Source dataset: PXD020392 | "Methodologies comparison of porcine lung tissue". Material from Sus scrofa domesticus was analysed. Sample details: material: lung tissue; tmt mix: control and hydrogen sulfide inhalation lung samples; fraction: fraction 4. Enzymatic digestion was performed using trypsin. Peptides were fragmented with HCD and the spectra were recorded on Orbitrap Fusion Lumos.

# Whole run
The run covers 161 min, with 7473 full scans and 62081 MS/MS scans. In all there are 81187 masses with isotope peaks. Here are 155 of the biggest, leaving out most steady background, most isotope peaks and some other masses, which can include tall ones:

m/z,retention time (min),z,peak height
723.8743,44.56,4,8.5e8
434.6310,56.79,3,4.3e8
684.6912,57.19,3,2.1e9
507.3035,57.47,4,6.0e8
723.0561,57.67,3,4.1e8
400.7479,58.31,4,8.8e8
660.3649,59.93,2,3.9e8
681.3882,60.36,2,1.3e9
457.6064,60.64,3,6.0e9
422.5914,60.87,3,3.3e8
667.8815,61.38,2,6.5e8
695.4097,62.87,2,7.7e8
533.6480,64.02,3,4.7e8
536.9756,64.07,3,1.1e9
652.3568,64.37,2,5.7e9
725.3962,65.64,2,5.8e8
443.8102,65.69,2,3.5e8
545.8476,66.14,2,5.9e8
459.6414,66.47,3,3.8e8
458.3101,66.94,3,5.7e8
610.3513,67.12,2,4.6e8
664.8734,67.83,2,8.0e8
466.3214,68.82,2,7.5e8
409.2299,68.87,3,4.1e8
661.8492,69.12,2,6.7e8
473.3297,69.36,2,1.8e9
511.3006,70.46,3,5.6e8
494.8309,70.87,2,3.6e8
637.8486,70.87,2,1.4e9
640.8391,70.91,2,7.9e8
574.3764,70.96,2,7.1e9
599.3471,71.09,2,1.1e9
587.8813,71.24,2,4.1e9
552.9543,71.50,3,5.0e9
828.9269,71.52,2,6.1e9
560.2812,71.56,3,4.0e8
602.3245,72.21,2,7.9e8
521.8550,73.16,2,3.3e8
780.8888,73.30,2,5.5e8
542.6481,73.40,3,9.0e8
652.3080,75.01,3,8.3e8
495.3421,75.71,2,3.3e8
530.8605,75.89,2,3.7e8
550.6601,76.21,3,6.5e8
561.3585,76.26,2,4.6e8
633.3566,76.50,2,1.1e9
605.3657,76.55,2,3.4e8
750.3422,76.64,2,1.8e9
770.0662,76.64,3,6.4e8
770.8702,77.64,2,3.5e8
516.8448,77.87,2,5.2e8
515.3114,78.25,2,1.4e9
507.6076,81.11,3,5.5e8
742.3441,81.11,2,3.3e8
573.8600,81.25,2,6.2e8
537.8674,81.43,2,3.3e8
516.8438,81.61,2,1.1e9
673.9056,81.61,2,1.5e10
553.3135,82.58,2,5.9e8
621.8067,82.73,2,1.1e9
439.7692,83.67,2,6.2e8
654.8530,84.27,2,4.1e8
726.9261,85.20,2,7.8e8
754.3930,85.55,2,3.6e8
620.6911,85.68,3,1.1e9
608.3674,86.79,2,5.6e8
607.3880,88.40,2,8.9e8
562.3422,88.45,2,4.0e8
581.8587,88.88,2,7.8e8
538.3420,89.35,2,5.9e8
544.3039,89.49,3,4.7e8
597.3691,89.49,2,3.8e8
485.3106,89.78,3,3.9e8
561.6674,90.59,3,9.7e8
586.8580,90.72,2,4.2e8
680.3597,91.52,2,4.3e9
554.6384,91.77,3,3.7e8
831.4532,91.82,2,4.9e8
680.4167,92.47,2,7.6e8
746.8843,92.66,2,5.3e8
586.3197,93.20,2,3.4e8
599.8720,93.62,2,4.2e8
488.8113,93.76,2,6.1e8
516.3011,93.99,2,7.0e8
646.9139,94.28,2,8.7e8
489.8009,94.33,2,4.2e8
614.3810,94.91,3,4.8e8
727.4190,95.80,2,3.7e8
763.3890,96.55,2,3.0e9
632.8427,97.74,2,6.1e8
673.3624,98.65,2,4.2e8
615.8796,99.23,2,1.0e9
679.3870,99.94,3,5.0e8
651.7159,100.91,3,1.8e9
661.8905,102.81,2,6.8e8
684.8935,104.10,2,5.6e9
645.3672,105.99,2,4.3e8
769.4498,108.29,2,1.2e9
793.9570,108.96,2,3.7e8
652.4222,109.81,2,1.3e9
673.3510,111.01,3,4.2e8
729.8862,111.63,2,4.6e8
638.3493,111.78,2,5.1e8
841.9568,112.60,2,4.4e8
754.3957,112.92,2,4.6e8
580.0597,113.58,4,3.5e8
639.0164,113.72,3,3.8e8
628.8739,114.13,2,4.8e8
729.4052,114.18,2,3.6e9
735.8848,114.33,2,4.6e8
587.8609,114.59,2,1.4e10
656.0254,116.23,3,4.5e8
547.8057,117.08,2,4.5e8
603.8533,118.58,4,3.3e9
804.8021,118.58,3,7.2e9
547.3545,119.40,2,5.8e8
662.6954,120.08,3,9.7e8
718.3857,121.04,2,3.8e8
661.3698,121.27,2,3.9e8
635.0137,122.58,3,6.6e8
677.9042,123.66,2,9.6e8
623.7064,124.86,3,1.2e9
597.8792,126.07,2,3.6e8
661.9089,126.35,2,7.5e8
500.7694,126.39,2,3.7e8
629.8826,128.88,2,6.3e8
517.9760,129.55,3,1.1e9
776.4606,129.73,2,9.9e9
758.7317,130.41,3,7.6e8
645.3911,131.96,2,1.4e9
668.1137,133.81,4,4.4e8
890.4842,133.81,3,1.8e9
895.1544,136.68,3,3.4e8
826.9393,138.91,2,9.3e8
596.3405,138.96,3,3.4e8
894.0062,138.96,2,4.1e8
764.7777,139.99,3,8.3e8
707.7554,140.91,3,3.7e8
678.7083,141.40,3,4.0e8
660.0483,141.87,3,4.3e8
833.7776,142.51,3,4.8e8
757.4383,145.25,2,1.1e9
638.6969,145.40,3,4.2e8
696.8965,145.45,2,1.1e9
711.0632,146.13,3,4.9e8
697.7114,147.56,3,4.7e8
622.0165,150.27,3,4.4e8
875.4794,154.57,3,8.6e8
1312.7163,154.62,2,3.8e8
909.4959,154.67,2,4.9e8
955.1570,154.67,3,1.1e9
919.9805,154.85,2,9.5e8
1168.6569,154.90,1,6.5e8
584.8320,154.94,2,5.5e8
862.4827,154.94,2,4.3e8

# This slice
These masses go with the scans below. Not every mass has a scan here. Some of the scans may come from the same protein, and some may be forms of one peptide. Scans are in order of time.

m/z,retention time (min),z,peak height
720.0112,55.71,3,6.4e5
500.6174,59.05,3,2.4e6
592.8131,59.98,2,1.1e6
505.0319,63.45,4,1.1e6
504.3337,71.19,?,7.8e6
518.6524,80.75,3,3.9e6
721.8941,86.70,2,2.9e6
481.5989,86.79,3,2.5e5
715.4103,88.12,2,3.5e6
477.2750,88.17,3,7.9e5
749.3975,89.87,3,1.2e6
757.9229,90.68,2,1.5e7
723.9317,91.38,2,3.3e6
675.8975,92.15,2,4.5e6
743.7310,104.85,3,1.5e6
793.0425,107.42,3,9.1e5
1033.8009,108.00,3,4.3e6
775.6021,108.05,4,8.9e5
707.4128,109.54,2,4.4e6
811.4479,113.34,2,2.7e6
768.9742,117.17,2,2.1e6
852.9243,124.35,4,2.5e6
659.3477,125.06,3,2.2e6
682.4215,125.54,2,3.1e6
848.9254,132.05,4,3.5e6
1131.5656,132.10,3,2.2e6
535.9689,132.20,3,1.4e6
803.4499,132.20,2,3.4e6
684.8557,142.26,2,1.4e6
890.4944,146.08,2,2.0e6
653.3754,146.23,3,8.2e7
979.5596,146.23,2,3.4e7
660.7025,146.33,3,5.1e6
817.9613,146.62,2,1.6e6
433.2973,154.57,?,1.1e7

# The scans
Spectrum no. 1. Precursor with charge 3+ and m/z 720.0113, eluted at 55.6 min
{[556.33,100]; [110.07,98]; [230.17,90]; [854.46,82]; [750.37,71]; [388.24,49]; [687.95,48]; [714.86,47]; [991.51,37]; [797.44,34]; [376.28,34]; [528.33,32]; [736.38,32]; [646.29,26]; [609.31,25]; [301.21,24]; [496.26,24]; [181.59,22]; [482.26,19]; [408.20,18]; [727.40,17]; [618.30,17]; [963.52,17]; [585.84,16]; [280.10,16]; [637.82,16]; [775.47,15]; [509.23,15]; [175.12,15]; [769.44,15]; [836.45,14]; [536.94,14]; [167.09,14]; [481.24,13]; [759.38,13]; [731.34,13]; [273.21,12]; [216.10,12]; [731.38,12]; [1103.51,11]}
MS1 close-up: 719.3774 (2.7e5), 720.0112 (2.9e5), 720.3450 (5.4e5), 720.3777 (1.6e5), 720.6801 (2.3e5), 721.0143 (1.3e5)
Peaks accounted for:
110.07 → Imm-H
216.10 → y2-CH4SO
230.17 → intact tag
273.21 → a1
280.10 → y2
301.21 → b1
388.24 → b2
496.26 → b9^2
509.23 → internal PEGPGA
528.33 → a4
556.33 → b4
609.31 → b11^2
637.82 → b12^2
714.86 → b14^2
750.37 → b15^2
769.44 → a7
797.44 → b7
836.45 → b8-H2O
854.46 → b8
963.52 → a9
991.51 → b9
1103.51 → y11-CH4SO
First choice: [TMT6plex]-ASPAPGSGHPEGPGAHLEM[Oxidation]N
Confidence in the match: near certain
Protein: Mitochondrial import receptor subunit TOM70 (TOMM70, A0A4X1UUK9)

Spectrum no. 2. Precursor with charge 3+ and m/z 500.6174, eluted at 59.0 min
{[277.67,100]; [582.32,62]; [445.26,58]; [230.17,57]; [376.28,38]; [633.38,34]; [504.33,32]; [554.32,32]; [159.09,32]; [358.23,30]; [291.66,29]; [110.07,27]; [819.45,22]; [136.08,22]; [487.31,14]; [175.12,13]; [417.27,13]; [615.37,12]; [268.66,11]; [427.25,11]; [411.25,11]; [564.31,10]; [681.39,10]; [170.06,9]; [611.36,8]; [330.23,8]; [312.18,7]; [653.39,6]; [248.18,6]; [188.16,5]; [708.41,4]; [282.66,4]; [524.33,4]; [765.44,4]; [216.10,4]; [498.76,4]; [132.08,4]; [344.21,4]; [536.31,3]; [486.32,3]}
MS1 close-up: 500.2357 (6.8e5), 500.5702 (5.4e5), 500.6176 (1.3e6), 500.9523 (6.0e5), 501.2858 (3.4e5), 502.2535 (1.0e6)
Peaks accounted for:
110.07 → Imm-H
159.09 → Imm-W
230.17 → intact tag
282.66 → b3-H2O^2
291.66 → b3^2
330.23 → a1
358.23 → b1
376.28 → y1
417.27 → a2
427.25 → b2-H2O
445.26 → b2
486.32 → y2-H2O
487.31 → y2-NH3
498.76 → b6^2
504.33 → y2
554.32 → a3
564.31 → b3-H2O
582.32 → b3
615.37 → y3-H2O
633.38 → y3
653.39 → a4
681.39 → b4
819.45 → y4
First choice: [TMT6plex]-QSHVWEQK[TMT6plex]
Confidence in the match: near certain
Protein: protein-serine/threonine phosphatase (A0A8D1D354)

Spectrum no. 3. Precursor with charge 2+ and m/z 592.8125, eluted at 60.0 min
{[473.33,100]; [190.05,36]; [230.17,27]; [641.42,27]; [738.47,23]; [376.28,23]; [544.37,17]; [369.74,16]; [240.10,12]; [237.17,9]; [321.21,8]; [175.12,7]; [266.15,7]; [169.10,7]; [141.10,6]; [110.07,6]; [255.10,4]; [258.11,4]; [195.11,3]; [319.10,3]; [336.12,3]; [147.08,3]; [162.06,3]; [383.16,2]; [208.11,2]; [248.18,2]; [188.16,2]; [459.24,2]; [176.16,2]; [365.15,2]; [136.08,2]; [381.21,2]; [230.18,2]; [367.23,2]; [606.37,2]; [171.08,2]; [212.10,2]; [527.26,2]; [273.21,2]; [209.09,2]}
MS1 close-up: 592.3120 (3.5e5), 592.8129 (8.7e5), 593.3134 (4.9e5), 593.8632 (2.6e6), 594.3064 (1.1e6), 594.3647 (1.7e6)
Peaks accounted for:
141.10 → internal PA-CO
162.06 → a1
169.10 → internal PA
190.05 → b1
195.11 → internal PP
230.17 → intact tag
240.10 → internal EQ-H2O
255.10 → b2-CH4SO
258.11 → internal EQ
266.15 → internal PPA
319.10 → b2
321.21 → y4^2
369.74 → y5^2
376.28 → y1
383.16 → b3-CH4SO
473.33 → y2
544.37 → y3
641.42 → y4
738.47 → y5
First choice: [Acetyl]-M[Oxidation]EQPPAPK[TMT6plex]
Confidence in the match: near certain
Protein: non-specific serine/threonine protein kinase (STK3, A0A287AUI9)

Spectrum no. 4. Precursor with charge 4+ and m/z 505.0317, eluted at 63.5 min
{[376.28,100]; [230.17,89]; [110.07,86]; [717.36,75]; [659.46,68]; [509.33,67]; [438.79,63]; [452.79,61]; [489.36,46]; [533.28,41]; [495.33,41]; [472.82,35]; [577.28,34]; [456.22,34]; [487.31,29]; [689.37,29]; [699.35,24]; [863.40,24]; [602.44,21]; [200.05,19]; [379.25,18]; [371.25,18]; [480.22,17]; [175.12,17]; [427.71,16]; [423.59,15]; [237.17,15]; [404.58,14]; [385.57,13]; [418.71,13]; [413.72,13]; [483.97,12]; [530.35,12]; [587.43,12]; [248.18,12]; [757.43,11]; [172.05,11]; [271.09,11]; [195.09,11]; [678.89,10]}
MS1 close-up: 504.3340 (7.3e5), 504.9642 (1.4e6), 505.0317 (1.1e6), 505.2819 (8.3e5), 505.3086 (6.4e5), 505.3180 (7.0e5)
Peaks accounted for:
110.07 → Imm-H
175.12 → y1
230.17 → intact tag
371.25 → b3^2
385.57 → b6^3
404.58 → b7^3
423.59 → b8^3
452.79 → b4^2
480.22 → y4
509.33 → b5^2
577.28 → y5
587.43 → b1
863.40 → y9
First choice: [TMT6plex]-K[TMT6plex]PGYLHGGATPSSMR
Confidence in the match: near certain
Protein: Dystrobrevin alpha (DTNA, A0A8D0QKB7)
Looks chimeric with: [TMT6plex]-ESSPSHGLLK[TMT6plex] (3+), giving y1 376.28, y2 489.36, b3 533.28, y3 602.44, y4 659.46, b5 717.36

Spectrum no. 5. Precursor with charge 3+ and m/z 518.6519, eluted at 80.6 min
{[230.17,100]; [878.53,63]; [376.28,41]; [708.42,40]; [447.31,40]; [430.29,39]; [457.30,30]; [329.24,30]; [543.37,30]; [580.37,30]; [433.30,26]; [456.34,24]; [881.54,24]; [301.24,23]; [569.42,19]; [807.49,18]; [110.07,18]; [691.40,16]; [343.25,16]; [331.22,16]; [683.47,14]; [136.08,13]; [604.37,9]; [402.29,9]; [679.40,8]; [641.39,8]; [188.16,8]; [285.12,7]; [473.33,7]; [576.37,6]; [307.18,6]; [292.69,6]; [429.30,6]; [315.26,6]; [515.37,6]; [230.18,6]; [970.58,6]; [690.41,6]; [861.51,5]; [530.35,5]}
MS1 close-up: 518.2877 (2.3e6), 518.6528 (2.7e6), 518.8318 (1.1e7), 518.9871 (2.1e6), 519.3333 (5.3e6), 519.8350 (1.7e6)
Peaks accounted for:
110.07 → Imm-H
230.17 → intact tag
292.69 → y3^2
315.26 → a1
343.25 → b1
376.28 → y1
429.30 → y2-H2O
430.29 → y2-NH3
447.31 → y2
456.34 → b2
569.42 → b3
641.39 → y4
683.47 → b4
970.58 → b7
First choice: [TMT6plex]-ILLNTEGHAK[TMT6plex]
Confidence in the match: near certain
Protein: non-specific serine/threonine protein kinase (STK3, A0A287AUI9)

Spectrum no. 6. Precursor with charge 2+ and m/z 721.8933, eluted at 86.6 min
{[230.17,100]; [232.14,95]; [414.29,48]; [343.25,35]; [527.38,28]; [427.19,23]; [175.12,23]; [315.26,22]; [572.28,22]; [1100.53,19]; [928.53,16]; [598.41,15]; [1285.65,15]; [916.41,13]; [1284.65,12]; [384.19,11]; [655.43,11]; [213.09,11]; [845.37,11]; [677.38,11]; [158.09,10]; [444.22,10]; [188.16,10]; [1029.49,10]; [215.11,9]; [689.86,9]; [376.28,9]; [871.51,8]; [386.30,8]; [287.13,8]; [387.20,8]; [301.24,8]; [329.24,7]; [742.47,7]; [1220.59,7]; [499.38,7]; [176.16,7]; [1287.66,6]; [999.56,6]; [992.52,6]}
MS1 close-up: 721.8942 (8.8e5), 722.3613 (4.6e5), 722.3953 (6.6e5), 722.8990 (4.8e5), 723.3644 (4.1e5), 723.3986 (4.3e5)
Peaks accounted for:
158.09 → y1-NH3
175.12 → y1
213.09 → internal PD
215.11 → y2-NH3
230.17 → intact tag
232.14 → y2
315.26 → a1
343.25 → b1
386.30 → a2
414.29 → b2
427.19 → y4-NH3
444.22 → y4
499.38 → a3
527.38 → b3
572.28 → y6
598.41 → b4
655.43 → b5
742.47 → b6
845.37 → y9
871.51 → b7
916.41 → y10
928.53 → b8
999.56 → b9
1029.49 → y11
1100.53 → y12
First choice: [TMT6plex]-LALAGSEGAPDGR
Confidence in the match: near certain
Protein: KIAA0930 (A0A8D1DZG3)

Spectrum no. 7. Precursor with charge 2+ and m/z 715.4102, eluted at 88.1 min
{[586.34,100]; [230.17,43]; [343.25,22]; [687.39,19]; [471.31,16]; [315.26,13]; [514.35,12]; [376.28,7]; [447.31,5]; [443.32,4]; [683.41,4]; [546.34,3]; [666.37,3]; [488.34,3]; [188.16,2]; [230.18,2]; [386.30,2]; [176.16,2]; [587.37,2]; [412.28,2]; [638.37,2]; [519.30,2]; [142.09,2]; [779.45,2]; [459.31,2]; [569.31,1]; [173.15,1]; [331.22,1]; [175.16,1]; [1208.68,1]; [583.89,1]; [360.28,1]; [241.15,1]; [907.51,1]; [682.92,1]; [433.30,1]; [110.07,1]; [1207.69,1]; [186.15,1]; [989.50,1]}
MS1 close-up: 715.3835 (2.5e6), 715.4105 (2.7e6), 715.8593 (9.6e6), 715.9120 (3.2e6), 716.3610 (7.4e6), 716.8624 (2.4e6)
Peaks accounted for:
230.17 → intact tag
331.22 → b1
376.28 → y1
459.31 → y2-CH4SO
519.30 → b3
587.37 → y3-CH4SO
638.37 → a4
666.37 → b4
683.41 → precursor-CH4SO^2
779.45 → b5
907.51 → b6
First choice: [TMT6plex]-TTSFIQM[Oxidation]K[TMT6plex]
Confidence in the match: very likely
Protein: NADH-ubiquinone oxidoreductase chain 5 (MT-ND5, Q9TDR1)

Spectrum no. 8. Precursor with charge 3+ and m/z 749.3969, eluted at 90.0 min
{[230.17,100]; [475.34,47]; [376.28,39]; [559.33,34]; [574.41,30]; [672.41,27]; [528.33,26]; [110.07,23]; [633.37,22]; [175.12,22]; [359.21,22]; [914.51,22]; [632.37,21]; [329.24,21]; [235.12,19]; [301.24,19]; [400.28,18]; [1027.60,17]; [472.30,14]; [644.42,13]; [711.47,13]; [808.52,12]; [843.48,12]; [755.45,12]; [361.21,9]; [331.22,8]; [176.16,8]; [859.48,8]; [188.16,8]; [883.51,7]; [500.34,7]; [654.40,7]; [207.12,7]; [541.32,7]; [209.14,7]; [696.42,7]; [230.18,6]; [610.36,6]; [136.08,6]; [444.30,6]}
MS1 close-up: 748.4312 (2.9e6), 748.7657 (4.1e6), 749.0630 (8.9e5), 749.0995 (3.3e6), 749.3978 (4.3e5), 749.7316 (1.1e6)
Peaks accounted for:
110.07 → Imm-H
207.12 → internal PH-CO
230.17 → intact tag
235.12 → internal PH
331.22 → a1
359.21 → b1
376.28 → y1
444.30 → a2
472.30 → b2
475.34 → y2
541.32 → b3-H2O
559.33 → b3
574.41 → y3
644.42 → a4
654.40 → b4-H2O
672.41 → b4
711.47 → y4
755.45 → b5-CH4SO
808.52 → y5
883.51 → b6-CH4SO
First choice: [TMT6plex]-EISIM[Oxidation]QQC[Carbamidomethyl]DSPHVVK[TMT6plex] selected as M+1
Confidence in the match: near certain
Protein: a variant or close relative of non-specific serine/threonine protein kinase (STK3, A0A287AUI9)

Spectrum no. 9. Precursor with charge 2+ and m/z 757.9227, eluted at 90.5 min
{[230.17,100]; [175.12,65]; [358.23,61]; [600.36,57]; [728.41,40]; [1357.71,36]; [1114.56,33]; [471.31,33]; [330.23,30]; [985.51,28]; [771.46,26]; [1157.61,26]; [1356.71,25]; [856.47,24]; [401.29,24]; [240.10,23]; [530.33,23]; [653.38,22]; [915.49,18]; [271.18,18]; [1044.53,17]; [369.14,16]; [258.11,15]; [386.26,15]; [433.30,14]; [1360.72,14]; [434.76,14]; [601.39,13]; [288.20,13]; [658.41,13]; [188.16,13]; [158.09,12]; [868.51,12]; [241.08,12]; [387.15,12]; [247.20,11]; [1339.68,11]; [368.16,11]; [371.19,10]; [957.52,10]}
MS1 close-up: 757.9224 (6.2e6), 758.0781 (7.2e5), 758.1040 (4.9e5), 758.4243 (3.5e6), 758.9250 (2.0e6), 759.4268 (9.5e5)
Peaks accounted for:
158.09 → y1-NH3
175.12 → y1
230.17 → intact tag
240.10 → internal EQ-H2O
258.11 → internal EQ
271.18 → y2-NH3
288.20 → y2
330.23 → a1
358.23 → b1
369.14 → internal QEE-H2O
371.19 → internal LEQ
387.15 → internal QEE
401.29 → y3
471.31 → b2
530.33 → y4
600.36 → b3
728.41 → b4
856.47 → b5
915.49 → y7
957.52 → a6
985.51 → b6
1044.53 → y8
1114.56 → b7
1157.61 → y9
First choice: [TMT6plex]-QLEQQEEILR
Confidence in the match: near certain
Protein: Endoplasmic reticulum lectin (ERLEC1, A0A0B8RTQ6)

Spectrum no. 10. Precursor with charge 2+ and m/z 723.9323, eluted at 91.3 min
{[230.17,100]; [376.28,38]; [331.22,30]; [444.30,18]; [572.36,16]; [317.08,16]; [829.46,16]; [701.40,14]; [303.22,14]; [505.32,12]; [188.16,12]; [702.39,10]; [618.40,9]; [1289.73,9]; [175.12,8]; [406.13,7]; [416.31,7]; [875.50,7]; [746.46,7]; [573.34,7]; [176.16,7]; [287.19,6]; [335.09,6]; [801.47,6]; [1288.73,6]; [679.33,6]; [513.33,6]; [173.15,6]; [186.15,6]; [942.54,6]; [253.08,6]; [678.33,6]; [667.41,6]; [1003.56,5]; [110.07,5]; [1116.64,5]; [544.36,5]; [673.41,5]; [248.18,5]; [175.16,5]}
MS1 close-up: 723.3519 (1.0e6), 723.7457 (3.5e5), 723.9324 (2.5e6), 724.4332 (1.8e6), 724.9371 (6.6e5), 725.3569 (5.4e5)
Peaks accounted for:
230.17 → intact tag
303.22 → a1
331.22 → b1
376.28 → y1
416.31 → a2
444.30 → b2
505.32 → y2
544.36 → a3
572.36 → b3
618.40 → y3
673.41 → a4
701.40 → b4
746.46 → y4
801.47 → a5
829.46 → b5
875.50 → y5
942.54 → b6
1003.56 → y6
1116.64 → y7
First choice: [TMT6plex]-TLQEQLEK[TMT6plex]
Confidence in the match: very likely
Protein: Pinin (PNN, A0A8D1PIM9)

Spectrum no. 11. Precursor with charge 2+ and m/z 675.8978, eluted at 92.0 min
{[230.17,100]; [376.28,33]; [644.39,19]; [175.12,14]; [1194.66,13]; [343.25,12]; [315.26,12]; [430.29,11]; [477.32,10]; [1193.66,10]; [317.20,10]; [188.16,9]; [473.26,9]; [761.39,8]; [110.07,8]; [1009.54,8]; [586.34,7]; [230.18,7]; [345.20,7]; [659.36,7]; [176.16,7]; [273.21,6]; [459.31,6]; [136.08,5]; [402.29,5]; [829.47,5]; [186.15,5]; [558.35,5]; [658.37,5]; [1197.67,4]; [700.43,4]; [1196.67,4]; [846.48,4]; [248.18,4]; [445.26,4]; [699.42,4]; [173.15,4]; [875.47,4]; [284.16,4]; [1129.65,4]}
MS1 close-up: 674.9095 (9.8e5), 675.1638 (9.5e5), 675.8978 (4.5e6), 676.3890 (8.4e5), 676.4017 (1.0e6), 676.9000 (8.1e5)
Peaks accounted for:
230.17 → intact tag
315.26 → a1
343.25 → b1
376.28 → y1
402.29 → a2
430.29 → b2
459.31 → y2-H2O
477.32 → y2
761.39 → b5
First choice: [TMT6plex]-LSEDSLTK[TMT6plex]
Confidence in the match: near certain
Protein: non-specific serine/threonine protein kinase (STK3, A0A287AUI9)

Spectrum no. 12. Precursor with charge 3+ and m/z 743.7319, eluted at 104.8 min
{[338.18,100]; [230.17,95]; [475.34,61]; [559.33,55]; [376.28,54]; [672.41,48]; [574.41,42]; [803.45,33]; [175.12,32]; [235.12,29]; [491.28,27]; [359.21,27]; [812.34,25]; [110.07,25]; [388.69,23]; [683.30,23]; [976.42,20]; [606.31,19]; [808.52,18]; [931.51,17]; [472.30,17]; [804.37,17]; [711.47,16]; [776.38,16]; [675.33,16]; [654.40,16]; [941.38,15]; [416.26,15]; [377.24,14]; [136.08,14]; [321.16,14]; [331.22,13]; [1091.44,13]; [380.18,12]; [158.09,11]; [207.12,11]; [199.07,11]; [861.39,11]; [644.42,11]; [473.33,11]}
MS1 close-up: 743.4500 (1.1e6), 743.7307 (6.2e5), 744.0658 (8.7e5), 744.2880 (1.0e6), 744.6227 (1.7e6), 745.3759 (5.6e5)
Peaks accounted for:
110.07 → Imm-H
207.12 → internal PH-CO
230.17 → intact tag
235.12 → internal PH
331.22 → a1
359.21 → b1
376.28 → y1
472.30 → b2
475.34 → y2
559.33 → b3
574.41 → y3
644.42 → a4
654.40 → b4-H2O
672.41 → b4
711.47 → y4
803.45 → b5
808.52 → y5
931.51 → b6
First choice: [TMT6plex]-EISIMQQC[Carbamidomethyl]DSPHVVK[TMT6plex]
Confidence in the match: near certain
Protein: a variant or close relative of non-specific serine/threonine protein kinase (STK3, A0A287AUI9)

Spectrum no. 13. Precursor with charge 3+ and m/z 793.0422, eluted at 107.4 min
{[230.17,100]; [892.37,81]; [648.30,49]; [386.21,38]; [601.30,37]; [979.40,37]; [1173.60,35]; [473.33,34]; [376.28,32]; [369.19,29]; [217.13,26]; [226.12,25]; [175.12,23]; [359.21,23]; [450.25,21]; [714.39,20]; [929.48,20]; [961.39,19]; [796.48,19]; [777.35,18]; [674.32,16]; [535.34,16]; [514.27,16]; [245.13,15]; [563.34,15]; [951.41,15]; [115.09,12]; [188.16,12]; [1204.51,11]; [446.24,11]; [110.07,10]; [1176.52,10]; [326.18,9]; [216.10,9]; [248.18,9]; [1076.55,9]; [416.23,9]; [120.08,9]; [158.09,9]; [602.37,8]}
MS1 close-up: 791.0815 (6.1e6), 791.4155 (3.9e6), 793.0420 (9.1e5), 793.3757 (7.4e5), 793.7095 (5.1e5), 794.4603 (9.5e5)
Peaks accounted for:
120.08 → Imm-F
158.09 → y1-NH3
175.12 → y1
216.10 → internal SQ
217.13 → internal PF-CO
226.12 → internal PQ
230.17 → intact tag
245.13 → internal PF
359.21 → b1
369.19 → y4-NH3
386.21 → y4
446.24 → b2
514.27 → y6
601.30 → y7
648.30 → b4
714.39 → y8
777.35 → b5
892.37 → b6
929.48 → y10
951.41 → a7
961.39 → b7-H2O
979.40 → b7
1076.55 → y11
1173.60 → y12
1176.52 → a9
1204.51 → b9
First choice: [TMT6plex]-ESSDEDSPQPFSQLSGAPGGR
Confidence in the match: near certain
Protein: protein-serine/threonine phosphatase (A0A8D1D354)

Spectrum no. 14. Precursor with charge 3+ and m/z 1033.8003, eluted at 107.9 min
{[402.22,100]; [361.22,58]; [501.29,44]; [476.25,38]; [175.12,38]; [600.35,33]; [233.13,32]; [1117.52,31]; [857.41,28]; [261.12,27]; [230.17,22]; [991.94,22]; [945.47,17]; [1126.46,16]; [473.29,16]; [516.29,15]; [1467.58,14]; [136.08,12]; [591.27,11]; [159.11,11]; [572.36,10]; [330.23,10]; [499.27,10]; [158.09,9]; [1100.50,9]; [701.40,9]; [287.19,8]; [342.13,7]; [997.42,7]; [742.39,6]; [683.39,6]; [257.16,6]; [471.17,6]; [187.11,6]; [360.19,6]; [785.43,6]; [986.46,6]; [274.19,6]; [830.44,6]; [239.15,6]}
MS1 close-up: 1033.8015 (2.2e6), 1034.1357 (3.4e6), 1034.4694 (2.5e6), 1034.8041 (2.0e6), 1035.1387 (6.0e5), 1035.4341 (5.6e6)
Peaks accounted for:
136.08 → Imm-Y
158.09 → y1-NH3
159.11 → internal SV-CO
175.12 → y1
187.11 → internal SV
230.17 → intact tag
233.13 → internal PY-CO
257.16 → y2-NH3
261.12 → internal PY
274.19 → y2
287.19 → b1
342.13 → internal PED
360.19 → internal PYV
361.22 → y3
402.22 → b2
471.17 → internal PEDE
473.29 → a3
476.25 → y4
501.29 → b3
516.29 → internal PYVR
572.36 → a4
591.27 → y5
600.35 → b4
683.39 → b5-H2O
701.40 → b5
742.39 → internal PYVRPE
830.44 → b6
945.47 → b7
991.94 → y16^2
997.42 → y8
1100.50 → b18-NH3^2
1117.52 → b9
1126.46 → y9
1467.58 → y12
First choice: [TMT6plex]-GDVVTEDGDPYVRPEDENYEDDSVR
Confidence in the match: near certain
Protein: Dystrobrevin alpha (DTNA, A0A8D0QKB7)

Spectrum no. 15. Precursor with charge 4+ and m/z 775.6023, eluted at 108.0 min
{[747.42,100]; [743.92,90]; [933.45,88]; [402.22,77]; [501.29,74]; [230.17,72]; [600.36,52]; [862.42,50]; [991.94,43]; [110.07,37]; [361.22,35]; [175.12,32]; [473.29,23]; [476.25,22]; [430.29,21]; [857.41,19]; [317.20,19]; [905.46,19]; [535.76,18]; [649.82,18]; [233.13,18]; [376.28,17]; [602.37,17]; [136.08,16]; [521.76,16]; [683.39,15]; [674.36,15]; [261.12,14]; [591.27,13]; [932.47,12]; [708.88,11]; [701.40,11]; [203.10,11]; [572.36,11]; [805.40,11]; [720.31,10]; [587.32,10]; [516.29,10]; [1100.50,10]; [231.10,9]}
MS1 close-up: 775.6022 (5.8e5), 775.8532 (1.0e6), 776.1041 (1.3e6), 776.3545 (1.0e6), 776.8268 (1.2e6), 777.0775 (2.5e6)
The same neutral mass as scan 14, at another charge and at about the same time. The peaks in common include scan 14's b3, b4, b5, y1, y3, y4, y5 and y16^2.
Peaks accounted for:
136.08 → Imm-Y
175.12 → y1
230.17 → intact tag
361.22 → y3
402.22 → b2
473.29 → a3
476.25 → y4
501.29 → b3
516.29 → internal PYVR
572.36 → a4
591.27 → y5
600.36 → b4
683.39 → b5-H2O
701.40 → b5
720.31 → y6
991.94 → y16^2
1100.50 → b18-NH3^2
First choice: [TMT6plex]-GDVVTEDGDPYVRPEDENYEDDSVR
Confidence in the match: very likely
Protein: Dystrobrevin alpha (DTNA, A0A8D0QKB7)

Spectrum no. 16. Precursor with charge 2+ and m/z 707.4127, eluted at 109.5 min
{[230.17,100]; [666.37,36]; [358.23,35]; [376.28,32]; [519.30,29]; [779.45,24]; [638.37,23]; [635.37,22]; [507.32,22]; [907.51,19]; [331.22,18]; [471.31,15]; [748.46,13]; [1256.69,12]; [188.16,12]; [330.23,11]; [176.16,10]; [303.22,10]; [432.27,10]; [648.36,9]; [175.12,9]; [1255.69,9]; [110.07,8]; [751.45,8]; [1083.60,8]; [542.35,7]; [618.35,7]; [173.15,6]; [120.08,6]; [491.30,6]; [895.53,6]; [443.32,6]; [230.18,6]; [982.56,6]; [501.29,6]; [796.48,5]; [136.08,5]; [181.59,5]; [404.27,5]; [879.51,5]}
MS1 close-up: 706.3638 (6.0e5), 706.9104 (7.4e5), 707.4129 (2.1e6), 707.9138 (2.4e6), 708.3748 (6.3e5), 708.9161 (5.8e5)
Against scan 7, the neutral mass is about 16.00 Da lighter. Shared peaks include that scan's b1, b3, b4, b5, b6 and y1.
Peaks accounted for:
120.08 → Imm-F
230.17 → intact tag
303.22 → a1
331.22 → b1
376.28 → y1
404.27 → a2
432.27 → b2
491.30 → a3
501.29 → b3-H2O
507.32 → y2
519.30 → b3
618.35 → y3-NH3
635.37 → y3
638.37 → a4
648.36 → b4-H2O
666.37 → b4
748.46 → y4
751.45 → a5
779.45 → b5
879.51 → a6
895.53 → y5
907.51 → b6
982.56 → y6
1083.60 → y7
First choice: [TMT6plex]-TTSFIQMK[TMT6plex]
Confidence in the match: near certain
Protein: NADH-ubiquinone oxidoreductase chain 5 (MT-ND5, Q9TDR1)

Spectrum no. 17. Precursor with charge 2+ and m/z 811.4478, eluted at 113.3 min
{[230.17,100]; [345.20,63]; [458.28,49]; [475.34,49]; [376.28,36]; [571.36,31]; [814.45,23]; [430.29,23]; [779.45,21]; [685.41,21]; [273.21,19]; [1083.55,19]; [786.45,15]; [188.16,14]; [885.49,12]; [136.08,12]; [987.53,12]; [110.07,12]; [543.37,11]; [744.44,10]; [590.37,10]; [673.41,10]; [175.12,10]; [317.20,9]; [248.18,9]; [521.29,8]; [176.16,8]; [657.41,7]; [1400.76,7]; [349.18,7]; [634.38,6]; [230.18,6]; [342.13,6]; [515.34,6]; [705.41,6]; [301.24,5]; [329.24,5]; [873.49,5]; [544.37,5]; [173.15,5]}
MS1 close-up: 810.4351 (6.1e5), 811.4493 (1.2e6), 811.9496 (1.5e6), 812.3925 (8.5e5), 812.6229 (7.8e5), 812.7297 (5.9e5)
Peaks accounted for:
230.17 → intact tag
317.20 → a1
345.20 → b1
376.28 → y1
430.29 → a2
458.28 → b2
475.34 → y2
543.37 → a3
571.36 → b3
590.37 → y3
657.41 → a4
673.41 → y4-CH4SO
685.41 → b4
744.44 → y5-CH4SO
779.45 → precursor-CH4SO^2
786.45 → a5
814.45 → b5
873.49 → y6-CH4SO
885.49 → b6
987.53 → y7-CH4SO
1083.55 → b8-CH4SO
First choice: [TMT6plex]-DLINEAM[Oxidation]DVK[TMT6plex]
Confidence in the match: near certain
Protein: a variant or close relative of non-specific serine/threonine protein kinase (STK3, A0A287AUI9)
Looks chimeric with: [TMT6plex]-SFGLAPENLDSSR (2+), giving y1 175.12, y3 349.18, b3 521.29, b4 634.38, b5 705.41

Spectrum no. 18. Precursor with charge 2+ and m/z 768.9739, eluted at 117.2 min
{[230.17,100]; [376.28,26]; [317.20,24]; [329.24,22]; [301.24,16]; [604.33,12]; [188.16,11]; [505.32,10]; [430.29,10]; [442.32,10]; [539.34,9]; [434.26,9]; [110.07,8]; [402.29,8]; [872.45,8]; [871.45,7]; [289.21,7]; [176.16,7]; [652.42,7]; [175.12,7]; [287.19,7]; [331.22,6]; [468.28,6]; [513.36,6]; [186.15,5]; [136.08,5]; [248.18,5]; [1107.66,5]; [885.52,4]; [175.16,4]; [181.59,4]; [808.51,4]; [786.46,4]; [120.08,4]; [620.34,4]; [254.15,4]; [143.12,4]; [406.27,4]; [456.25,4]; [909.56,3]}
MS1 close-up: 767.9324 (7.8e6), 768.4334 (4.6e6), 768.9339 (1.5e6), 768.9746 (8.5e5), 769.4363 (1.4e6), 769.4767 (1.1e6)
Peaks accounted for:
136.08 → Imm-Y
230.17 → intact tag
289.21 → a1
317.20 → b1
376.28 → y1
402.29 → a2
430.29 → b2
456.25 → internal PTTGV
539.34 → y2
652.42 → y3
786.46 → b6
808.51 → y5
885.52 → b7
909.56 → y6
1107.66 → y8
First choice: [TMT6plex]-SLPTTGVLYK[TMT6plex]
Confidence in the match: near certain
Protein: Endoplasmic reticulum lectin (ERLEC1, A0A0B8RTQ6)

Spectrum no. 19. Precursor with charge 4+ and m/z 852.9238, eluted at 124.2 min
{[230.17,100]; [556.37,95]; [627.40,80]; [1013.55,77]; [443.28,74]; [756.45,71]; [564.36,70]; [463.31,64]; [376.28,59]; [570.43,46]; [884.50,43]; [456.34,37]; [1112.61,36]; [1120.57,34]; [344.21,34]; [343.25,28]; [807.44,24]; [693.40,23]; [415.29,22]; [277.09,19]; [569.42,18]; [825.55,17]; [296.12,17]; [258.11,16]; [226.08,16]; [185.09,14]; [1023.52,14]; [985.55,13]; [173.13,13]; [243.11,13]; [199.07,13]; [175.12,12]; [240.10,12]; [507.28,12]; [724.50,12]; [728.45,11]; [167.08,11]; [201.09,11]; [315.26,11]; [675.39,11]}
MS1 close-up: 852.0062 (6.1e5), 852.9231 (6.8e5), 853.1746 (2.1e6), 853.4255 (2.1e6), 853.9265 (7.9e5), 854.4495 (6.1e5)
Peaks accounted for:
167.08 → internal PS-H2O
185.09 → internal PS
201.09 → internal AE
230.17 → intact tag
240.10 → internal EQ-H2O
243.11 → internal NQ
258.11 → internal EQ
277.09 → internal M[Oxidation]E
344.21 → b1
376.28 → y1
415.29 → a2
443.28 → b2
463.31 → y2
556.37 → b3
564.36 → y3
627.40 → b4
675.39 → y4-H2O
693.40 → y4
728.45 → a5
756.45 → b5
807.44 → y5
884.50 → b6
985.55 → a7
1013.55 → b7
1023.52 → y7
1112.61 → b8
1120.57 → y8
First choice: [TMT6plex]-NVIAEQEVM[Oxidation]ETNQVESIEPSENETSK[TMT6plex]
Confidence in the match: near certain
Protein: Pinin (PNN, A0A8D1PIM9)

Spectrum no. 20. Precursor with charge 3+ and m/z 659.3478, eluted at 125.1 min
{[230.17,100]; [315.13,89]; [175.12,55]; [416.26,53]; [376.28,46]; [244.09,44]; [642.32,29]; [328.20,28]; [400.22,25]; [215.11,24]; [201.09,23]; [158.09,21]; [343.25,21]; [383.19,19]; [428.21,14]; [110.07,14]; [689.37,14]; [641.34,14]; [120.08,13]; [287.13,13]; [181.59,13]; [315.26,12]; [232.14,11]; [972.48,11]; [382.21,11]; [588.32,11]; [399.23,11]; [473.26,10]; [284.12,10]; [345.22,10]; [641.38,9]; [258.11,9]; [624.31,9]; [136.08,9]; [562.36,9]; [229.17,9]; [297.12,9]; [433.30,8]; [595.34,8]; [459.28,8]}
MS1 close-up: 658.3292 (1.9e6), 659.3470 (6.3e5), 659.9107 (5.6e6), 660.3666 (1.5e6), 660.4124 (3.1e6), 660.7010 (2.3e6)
Peaks accounted for: none made
First choice: no reliable match

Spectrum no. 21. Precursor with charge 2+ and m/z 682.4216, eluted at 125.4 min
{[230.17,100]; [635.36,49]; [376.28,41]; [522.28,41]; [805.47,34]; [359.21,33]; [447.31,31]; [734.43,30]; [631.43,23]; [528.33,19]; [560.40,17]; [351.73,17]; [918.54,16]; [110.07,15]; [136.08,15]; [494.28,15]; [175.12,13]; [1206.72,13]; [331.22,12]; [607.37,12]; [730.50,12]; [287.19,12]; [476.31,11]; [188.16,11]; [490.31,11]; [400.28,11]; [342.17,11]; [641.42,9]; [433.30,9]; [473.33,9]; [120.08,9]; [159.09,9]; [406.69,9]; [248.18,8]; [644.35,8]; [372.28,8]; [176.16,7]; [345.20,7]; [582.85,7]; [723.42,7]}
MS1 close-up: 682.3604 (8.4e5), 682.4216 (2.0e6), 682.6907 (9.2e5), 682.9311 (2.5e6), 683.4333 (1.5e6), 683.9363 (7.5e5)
Peaks accounted for:
120.08 → Imm-F
230.17 → intact tag
287.19 → b1
372.28 → a2
376.28 → y1
400.28 → b2
447.31 → y2
528.33 → b3
641.42 → b4
723.42 → y4
First choice: [TMT6plex]-GLQLFEAK[TMT6plex]
Confidence in the match: near certain
Protein: Pleckstrin homology like domain family A member 3 (PHLDA3, A0A8D1F5L7)

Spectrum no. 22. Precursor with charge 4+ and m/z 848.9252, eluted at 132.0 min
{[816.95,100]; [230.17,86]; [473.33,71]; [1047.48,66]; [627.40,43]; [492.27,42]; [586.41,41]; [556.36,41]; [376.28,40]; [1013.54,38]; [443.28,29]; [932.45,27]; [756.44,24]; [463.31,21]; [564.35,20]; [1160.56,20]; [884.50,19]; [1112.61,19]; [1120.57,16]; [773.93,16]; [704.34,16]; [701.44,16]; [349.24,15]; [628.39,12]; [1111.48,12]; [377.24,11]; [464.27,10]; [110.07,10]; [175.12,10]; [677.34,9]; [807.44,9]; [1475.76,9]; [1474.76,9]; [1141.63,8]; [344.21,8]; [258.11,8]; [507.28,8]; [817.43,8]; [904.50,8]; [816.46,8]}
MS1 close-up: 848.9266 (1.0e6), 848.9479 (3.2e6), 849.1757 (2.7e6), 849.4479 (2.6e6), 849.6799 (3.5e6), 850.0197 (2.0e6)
Compared with scan 19, this peptide measures about 15.99 Da lighter. Recurring here: that scan's b6, b7, b8, y1, y2, y3, y5 and y8.
Peaks accounted for:
230.17 → intact tag
344.21 → b1
376.28 → y1
443.28 → b2
463.31 → y2
556.36 → b3
564.35 → y3
627.40 → b4
756.44 → b5
807.44 → y5
884.50 → b6
1013.54 → b7
1112.61 → b8
1120.57 → y8
First choice: [TMT6plex]-NVIAEQEVMETNQVESIEPSENETSK[TMT6plex]
Confidence in the match: near certain
Protein: Pinin (PNN, A0A8D1PIM9)

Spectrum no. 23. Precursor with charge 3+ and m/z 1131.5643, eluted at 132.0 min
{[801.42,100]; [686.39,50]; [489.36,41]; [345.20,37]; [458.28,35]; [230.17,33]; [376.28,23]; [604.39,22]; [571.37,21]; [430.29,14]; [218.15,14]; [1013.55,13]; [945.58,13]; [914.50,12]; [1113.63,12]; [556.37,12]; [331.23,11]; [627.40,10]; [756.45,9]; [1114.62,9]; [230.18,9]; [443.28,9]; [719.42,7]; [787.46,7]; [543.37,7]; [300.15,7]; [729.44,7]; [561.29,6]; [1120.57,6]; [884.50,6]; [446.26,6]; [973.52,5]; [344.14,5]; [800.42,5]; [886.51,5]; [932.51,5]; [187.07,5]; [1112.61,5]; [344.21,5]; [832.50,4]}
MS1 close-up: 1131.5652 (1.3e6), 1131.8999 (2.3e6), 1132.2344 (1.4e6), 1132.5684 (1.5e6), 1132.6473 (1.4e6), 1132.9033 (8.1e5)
The same neutral mass as scan 22, at another charge and at about the same time. Shared peaks include that scan's b3, b4, b5, b6, b7, b8, y1 and y8.
Peaks accounted for:
230.17 → intact tag
344.21 → b1
376.28 → y1
443.28 → b2
556.37 → b3
627.40 → b4
756.45 → b5
884.50 → b6
1013.55 → b7
1112.61 → b8
1120.57 → y8
First choice: [TMT6plex]-NVIAEQEVMETNQVESIEPSENETSK[TMT6plex]
Confidence in the match: very likely
Protein: Pinin (PNN, A0A8D1PIM9)

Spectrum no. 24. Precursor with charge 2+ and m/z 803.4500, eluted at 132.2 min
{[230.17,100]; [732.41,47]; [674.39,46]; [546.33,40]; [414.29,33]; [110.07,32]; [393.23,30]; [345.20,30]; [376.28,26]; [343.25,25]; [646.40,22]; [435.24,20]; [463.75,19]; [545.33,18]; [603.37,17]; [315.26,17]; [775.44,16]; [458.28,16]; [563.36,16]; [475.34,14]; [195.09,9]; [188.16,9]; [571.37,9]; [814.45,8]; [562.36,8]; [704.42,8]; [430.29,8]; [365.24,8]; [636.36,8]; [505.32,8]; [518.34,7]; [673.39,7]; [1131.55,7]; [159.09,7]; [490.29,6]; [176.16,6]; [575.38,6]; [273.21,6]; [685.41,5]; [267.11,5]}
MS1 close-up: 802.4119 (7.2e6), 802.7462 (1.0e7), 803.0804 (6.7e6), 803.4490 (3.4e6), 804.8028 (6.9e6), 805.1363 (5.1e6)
Relative to scan 17, the neutral mass is about 16.00 Da lighter. Recurring here: that scan's b1, b2, b3, b4, b5, y1 and y2.
Peaks accounted for:
230.17 → intact tag
345.20 → b1
376.28 → y1
430.29 → a2
458.28 → b2
475.34 → y2
571.37 → b3
685.41 → b4
814.45 → b5
1131.55 → b8
First choice: [TMT6plex]-DLINEAMDVK[TMT6plex]
Confidence in the match: near certain
Protein: a variant or close relative of non-specific serine/threonine protein kinase (STK3, A0A287AUI9)

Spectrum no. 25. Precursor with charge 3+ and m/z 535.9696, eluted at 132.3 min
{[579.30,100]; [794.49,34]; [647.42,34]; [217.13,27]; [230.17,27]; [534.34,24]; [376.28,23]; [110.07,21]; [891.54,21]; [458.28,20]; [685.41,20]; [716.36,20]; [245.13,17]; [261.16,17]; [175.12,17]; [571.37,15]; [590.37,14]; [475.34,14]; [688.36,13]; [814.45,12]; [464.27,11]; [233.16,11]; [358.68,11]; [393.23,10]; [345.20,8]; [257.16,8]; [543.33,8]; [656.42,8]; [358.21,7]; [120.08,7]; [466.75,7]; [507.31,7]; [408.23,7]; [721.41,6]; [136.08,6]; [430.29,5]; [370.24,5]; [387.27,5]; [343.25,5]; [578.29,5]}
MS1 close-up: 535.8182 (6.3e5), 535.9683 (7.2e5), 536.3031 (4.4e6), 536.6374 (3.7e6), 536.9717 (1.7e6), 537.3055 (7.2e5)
The same neutral mass as scan 24, in a different charge state and at about the same time. Recurring here: that scan's b1, b2, b3, b4, b5, y1 and y2.
Peaks accounted for:
230.17 → intact tag
345.20 → b1
376.28 → y1
430.29 → a2
458.28 → b2
475.34 → y2
571.37 → b3
590.37 → y3
685.41 → b4
721.41 → y4
814.45 → b5
First choice: [TMT6plex]-DLINEAMDVK[TMT6plex]
Confidence in the match: near certain
Protein: a variant or close relative of non-specific serine/threonine protein kinase (STK3, A0A287AUI9)

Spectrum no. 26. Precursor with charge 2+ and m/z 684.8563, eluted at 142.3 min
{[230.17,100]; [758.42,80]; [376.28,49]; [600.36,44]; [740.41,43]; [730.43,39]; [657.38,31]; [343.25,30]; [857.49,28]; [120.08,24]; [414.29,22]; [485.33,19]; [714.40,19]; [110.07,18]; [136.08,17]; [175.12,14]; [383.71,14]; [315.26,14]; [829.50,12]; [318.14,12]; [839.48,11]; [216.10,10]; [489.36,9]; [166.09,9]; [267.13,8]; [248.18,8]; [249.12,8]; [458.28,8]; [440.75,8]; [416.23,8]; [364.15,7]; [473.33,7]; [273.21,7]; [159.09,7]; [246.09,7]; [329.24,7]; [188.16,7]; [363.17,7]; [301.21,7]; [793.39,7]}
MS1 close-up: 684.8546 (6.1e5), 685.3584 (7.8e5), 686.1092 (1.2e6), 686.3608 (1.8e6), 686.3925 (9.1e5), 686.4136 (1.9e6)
Peaks accounted for:
120.08 → Imm-F
166.09 → y1
216.10 → internal NT
230.17 → intact tag
246.09 → internal MN
249.12 → y2-H2O
267.13 → y2
315.26 → a1
343.25 → b1
363.17 → y3-H2O
364.15 → y3-NH3
414.29 → b2
485.33 → b3
600.36 → b4
657.38 → b5
730.43 → a6
740.41 → b6-H2O
758.42 → b6
829.50 → a7
839.48 → b7-H2O
857.49 → b7
First choice: [TMT6plex]-LAADGTVMNTF
Confidence in the match: near certain
Protein: Heat shock protein beta-7 (HSPB7, A0A8W4FRH2)

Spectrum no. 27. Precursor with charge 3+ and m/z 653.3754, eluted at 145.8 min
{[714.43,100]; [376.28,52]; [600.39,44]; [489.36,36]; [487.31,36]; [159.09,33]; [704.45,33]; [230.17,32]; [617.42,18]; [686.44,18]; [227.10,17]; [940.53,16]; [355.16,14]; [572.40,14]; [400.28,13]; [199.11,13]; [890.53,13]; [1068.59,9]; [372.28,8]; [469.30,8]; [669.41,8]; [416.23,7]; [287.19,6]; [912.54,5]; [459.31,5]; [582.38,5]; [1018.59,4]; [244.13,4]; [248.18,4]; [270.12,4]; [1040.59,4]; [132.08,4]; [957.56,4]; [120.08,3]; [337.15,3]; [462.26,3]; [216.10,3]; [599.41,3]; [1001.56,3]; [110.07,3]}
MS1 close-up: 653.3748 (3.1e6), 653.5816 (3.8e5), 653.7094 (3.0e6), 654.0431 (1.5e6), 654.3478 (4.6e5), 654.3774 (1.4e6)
Peaks accounted for:
159.09 → Imm-W
199.11 → internal PE-CO
216.10 → internal SQ
227.10 → internal PE
230.17 → intact tag
287.19 → b1
337.15 → internal PEQ-H2O
355.16 → internal PEQ
372.28 → a2
376.28 → y1
400.28 → b2
459.31 → a3
469.30 → b3-H2O
487.31 → b3
489.36 → y2
572.40 → a4
582.38 → b4-H2O
599.41 → y3-H2O
600.39 → b4
617.42 → y3
686.44 → y4-H2O
704.45 → y4
714.43 → b5
890.53 → y5
912.54 → a7
940.53 → b7
1001.56 → y6-NH3
1018.59 → y6
1040.59 → a8
1068.59 → b8
First choice: [TMT6plex]-GISLNPEQWSQLK[TMT6plex]
Confidence in the match: near certain
Protein: Activated RNA polymerase II transcriptional coactivator p15 (SUB1, A0A4X1TD94)

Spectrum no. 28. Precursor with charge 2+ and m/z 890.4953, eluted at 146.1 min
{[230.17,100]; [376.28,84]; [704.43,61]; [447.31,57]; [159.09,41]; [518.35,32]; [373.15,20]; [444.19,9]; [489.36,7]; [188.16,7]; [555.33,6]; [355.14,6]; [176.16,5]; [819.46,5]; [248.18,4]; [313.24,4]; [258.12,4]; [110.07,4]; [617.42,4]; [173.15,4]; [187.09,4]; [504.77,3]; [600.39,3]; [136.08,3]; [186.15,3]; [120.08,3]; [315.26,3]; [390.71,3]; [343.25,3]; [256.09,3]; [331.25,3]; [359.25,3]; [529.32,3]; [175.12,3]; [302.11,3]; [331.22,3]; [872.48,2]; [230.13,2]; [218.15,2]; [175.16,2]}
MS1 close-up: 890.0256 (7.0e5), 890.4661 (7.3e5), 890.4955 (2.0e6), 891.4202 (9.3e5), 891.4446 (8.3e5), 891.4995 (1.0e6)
Peaks accounted for: none made
First choice: no peptide assigned

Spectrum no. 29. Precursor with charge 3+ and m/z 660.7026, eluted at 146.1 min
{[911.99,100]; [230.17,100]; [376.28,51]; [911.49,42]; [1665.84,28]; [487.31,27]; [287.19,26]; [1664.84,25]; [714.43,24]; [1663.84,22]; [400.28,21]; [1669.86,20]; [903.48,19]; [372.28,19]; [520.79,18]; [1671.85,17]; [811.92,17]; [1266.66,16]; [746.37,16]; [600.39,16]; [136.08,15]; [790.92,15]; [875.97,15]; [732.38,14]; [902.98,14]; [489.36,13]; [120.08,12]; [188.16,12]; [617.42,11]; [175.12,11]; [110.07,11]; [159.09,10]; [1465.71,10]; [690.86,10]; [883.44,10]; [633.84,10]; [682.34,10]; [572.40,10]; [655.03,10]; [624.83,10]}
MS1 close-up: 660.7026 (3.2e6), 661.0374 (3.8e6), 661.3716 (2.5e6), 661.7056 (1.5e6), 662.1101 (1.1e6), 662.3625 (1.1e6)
Relative to scan 27, this peptide measures about 21.98 Da heavier. The peaks in common include that scan's b1, b2, b3, b4, b5, y1, y2 and y3.
Peaks accounted for:
159.09 → Imm-W
230.17 → intact tag
287.19 → b1
372.28 → a2
376.28 → y1
400.28 → b2
487.31 → b3
489.36 → y2
572.40 → a4
600.39 → b4
617.42 → y3
624.83 → y8-H2O^2
633.84 → y8^2
655.03 → precursor-NH3^3
682.34 → y9-NH3^2
690.86 → y9^2
714.43 → b5
790.92 → y11^2
1266.66 → y8
First choice: [TMT6plex]-GISLNPEQWSQLK[TMT6plex] with a sodium ion in place of a proton (+21.982 Da) (unlocalised)
Confidence in the match: very likely
Protein: Activated RNA polymerase II transcriptional coactivator p15 (SUB1, A0A4X1TD94)

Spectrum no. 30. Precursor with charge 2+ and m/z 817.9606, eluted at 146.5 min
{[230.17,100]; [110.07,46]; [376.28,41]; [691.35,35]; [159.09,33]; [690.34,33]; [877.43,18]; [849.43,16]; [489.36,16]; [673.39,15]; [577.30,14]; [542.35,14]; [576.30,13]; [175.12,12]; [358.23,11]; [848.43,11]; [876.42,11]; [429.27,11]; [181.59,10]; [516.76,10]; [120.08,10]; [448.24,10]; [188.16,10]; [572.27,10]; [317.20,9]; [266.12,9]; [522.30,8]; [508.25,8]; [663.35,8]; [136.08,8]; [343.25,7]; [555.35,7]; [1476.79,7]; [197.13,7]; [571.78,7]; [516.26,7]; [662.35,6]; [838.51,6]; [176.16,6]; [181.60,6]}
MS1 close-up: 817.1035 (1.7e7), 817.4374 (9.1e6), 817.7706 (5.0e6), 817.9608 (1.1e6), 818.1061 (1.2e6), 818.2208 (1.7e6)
Peaks accounted for:
136.08 → Imm-Y
175.12 → y1
230.17 → intact tag
358.23 → b1
429.27 → b2
522.30 → y4
542.35 → b3
673.39 → b4
First choice: [TMT6plex]-QALMPTLEALYR
Confidence in the match: very likely
Protein: histone acetyltransferase (CREBBP, A0A8D1REW8)

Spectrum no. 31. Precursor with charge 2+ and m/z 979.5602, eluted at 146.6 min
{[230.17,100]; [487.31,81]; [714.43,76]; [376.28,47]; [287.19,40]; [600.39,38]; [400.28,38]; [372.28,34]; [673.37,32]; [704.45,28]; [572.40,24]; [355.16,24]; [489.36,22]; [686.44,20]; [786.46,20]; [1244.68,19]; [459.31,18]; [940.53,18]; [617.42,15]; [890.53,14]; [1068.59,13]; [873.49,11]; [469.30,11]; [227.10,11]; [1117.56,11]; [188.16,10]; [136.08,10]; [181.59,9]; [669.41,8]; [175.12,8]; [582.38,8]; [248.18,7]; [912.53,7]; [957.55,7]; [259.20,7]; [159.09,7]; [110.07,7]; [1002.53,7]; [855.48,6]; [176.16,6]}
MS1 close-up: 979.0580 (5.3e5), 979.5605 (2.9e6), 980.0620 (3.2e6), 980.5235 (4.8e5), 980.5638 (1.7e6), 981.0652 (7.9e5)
The same neutral mass as scan 27, in a different charge state. The peaks in common include scan 27's b5, b7, b8, y1, y2, y3, y4 and y5.
Peaks accounted for:
159.09 → Imm-W
227.10 → internal PE
230.17 → intact tag
259.20 → a1
287.19 → b1
355.16 → internal PEQ
372.28 → a2
376.28 → y1
400.28 → b2
459.31 → a3
469.30 → b3-H2O
487.31 → b3
489.36 → y2
572.40 → a4
582.38 → b4-H2O
600.39 → b4
617.42 → y3
686.44 → y4-H2O
704.45 → y4
714.43 → b5
890.53 → y5
912.53 → a7
940.53 → b7
1068.59 → b8
1244.68 → y8
First choice: [TMT6plex]-GISLNPEQWSQLK[TMT6plex]
Confidence in the match: near certain
Protein: Activated RNA polymerase II transcriptional coactivator p15 (SUB1, A0A4X1TD94)

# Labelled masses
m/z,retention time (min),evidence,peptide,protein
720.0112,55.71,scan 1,[TMT6plex]-ASPAPGSGHPEGPGAHLEM[Oxidation]N,TOMM70
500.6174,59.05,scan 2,[TMT6plex]-QSHVWEQK[TMT6plex],protein-serine/threonine phosphatase (A0A8D1D354)
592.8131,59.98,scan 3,[Acetyl]-M[Oxidation]EQPPAPK[TMT6plex],STK3
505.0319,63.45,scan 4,[TMT6plex]-K[TMT6plex]PGYLHGGATPSSMR,DTNA
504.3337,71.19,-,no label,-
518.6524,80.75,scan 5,[TMT6plex]-ILLNTEGHAK[TMT6plex],STK3
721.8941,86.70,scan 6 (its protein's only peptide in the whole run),[TMT6plex]-LALAGSEGAPDGR,KIAA0930 (A0A8D1DZG3) (rests on one peptide)
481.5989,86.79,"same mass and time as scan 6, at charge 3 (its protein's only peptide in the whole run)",[TMT6plex]-LALAGSEGAPDGR,KIAA0930 (A0A8D1DZG3) (rests on one peptide)
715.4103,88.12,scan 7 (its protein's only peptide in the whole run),[TMT6plex]-TTSFIQM[Oxidation]K[TMT6plex],MT-ND5 (rests on one peptide)
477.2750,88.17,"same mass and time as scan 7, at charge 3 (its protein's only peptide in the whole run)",[TMT6plex]-TTSFIQM[Oxidation]K[TMT6plex],MT-ND5 (rests on one peptide)
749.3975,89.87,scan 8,[TMT6plex]-EISIM[Oxidation]QQC[Carbamidomethyl]DSPHVVK[TMT6plex] selected as M+1,a variant or close relative of STK3
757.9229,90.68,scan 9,[TMT6plex]-QLEQQEEILR,ERLEC1
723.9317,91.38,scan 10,[TMT6plex]-TLQEQLEK[TMT6plex],PNN
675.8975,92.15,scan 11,[TMT6plex]-LSEDSLTK[TMT6plex],STK3
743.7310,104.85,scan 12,[TMT6plex]-EISIMQQC[Carbamidomethyl]DSPHVVK[TMT6plex],a variant or close relative of STK3
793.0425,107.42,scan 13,[TMT6plex]-ESSDEDSPQPFSQLSGAPGGR,protein-serine/threonine phosphatase (A0A8D1D354)
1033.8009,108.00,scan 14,[TMT6plex]-GDVVTEDGDPYVRPEDENYEDDSVR,DTNA
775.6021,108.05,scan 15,[TMT6plex]-GDVVTEDGDPYVRPEDENYEDDSVR,DTNA
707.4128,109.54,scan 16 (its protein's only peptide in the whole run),[TMT6plex]-TTSFIQMK[TMT6plex],MT-ND5 (rests on one peptide)
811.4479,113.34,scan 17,[TMT6plex]-DLINEAM[Oxidation]DVK[TMT6plex],a variant or close relative of STK3
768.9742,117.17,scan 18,[TMT6plex]-SLPTTGVLYK[TMT6plex],ERLEC1
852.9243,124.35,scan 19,[TMT6plex]-NVIAEQEVM[Oxidation]ETNQVESIEPSENETSK[TMT6plex],PNN
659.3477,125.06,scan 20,no label,-
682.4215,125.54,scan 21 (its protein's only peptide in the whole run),[TMT6plex]-GLQLFEAK[TMT6plex],PHLDA3 (rests on one peptide)
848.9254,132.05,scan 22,[TMT6plex]-NVIAEQEVMETNQVESIEPSENETSK[TMT6plex],PNN
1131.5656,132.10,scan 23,[TMT6plex]-NVIAEQEVMETNQVESIEPSENETSK[TMT6plex],PNN
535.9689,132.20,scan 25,[TMT6plex]-DLINEAMDVK[TMT6plex],a variant or close relative of STK3
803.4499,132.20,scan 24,[TMT6plex]-DLINEAMDVK[TMT6plex],a variant or close relative of STK3
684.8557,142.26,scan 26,[TMT6plex]-LAADGTVMNTF,HSPB7
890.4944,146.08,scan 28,no label,-
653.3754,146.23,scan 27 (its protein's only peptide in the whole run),[TMT6plex]-GISLNPEQWSQLK[TMT6plex],SUB1 (rests on one peptide)
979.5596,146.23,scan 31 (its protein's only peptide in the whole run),[TMT6plex]-GISLNPEQWSQLK[TMT6plex],SUB1 (rests on one peptide)
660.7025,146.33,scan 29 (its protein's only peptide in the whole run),[TMT6plex]-GISLNPEQWSQLK[TMT6plex] with a sodium ion in place of a proton (+21.982 Da) (unlocalised),SUB1 (rests on one peptide)
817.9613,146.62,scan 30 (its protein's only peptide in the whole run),[TMT6plex]-QALMPTLEALYR,CREBBP (rests on one peptide)
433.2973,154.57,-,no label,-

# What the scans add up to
- Scans 2 and 13: 2 peptides of protein-serine/threonine phosphatase (A0A8D1D354). These scans cover residues 503-510 and 598-618 of its 693 residues.
- Scans 3, 5, 8, 11, 12, 17, 24 and 25: 5 peptides of non-specific serine/threonine protein kinase (STK3, A0A287AUI9) or of its close relatives.
- Scans 4, 14 and 15: 2 peptides of Dystrobrevin alpha (DTNA, A0A8D0QKB7). These scans cover residues 694-733 of its 760 residues.
- Scans 9 and 18: 2 peptides of Endoplasmic reticulum lectin (ERLEC1, A0A0B8RTQ6). These scans cover residues 53-62 and 276-285 of its 483 residues.
- Scans 10, 19, 22 and 23: 2 peptides of Pinin (PNN, A0A8D1PIM9). These scans cover residues 7-14 and 403-428 of its 738 residues.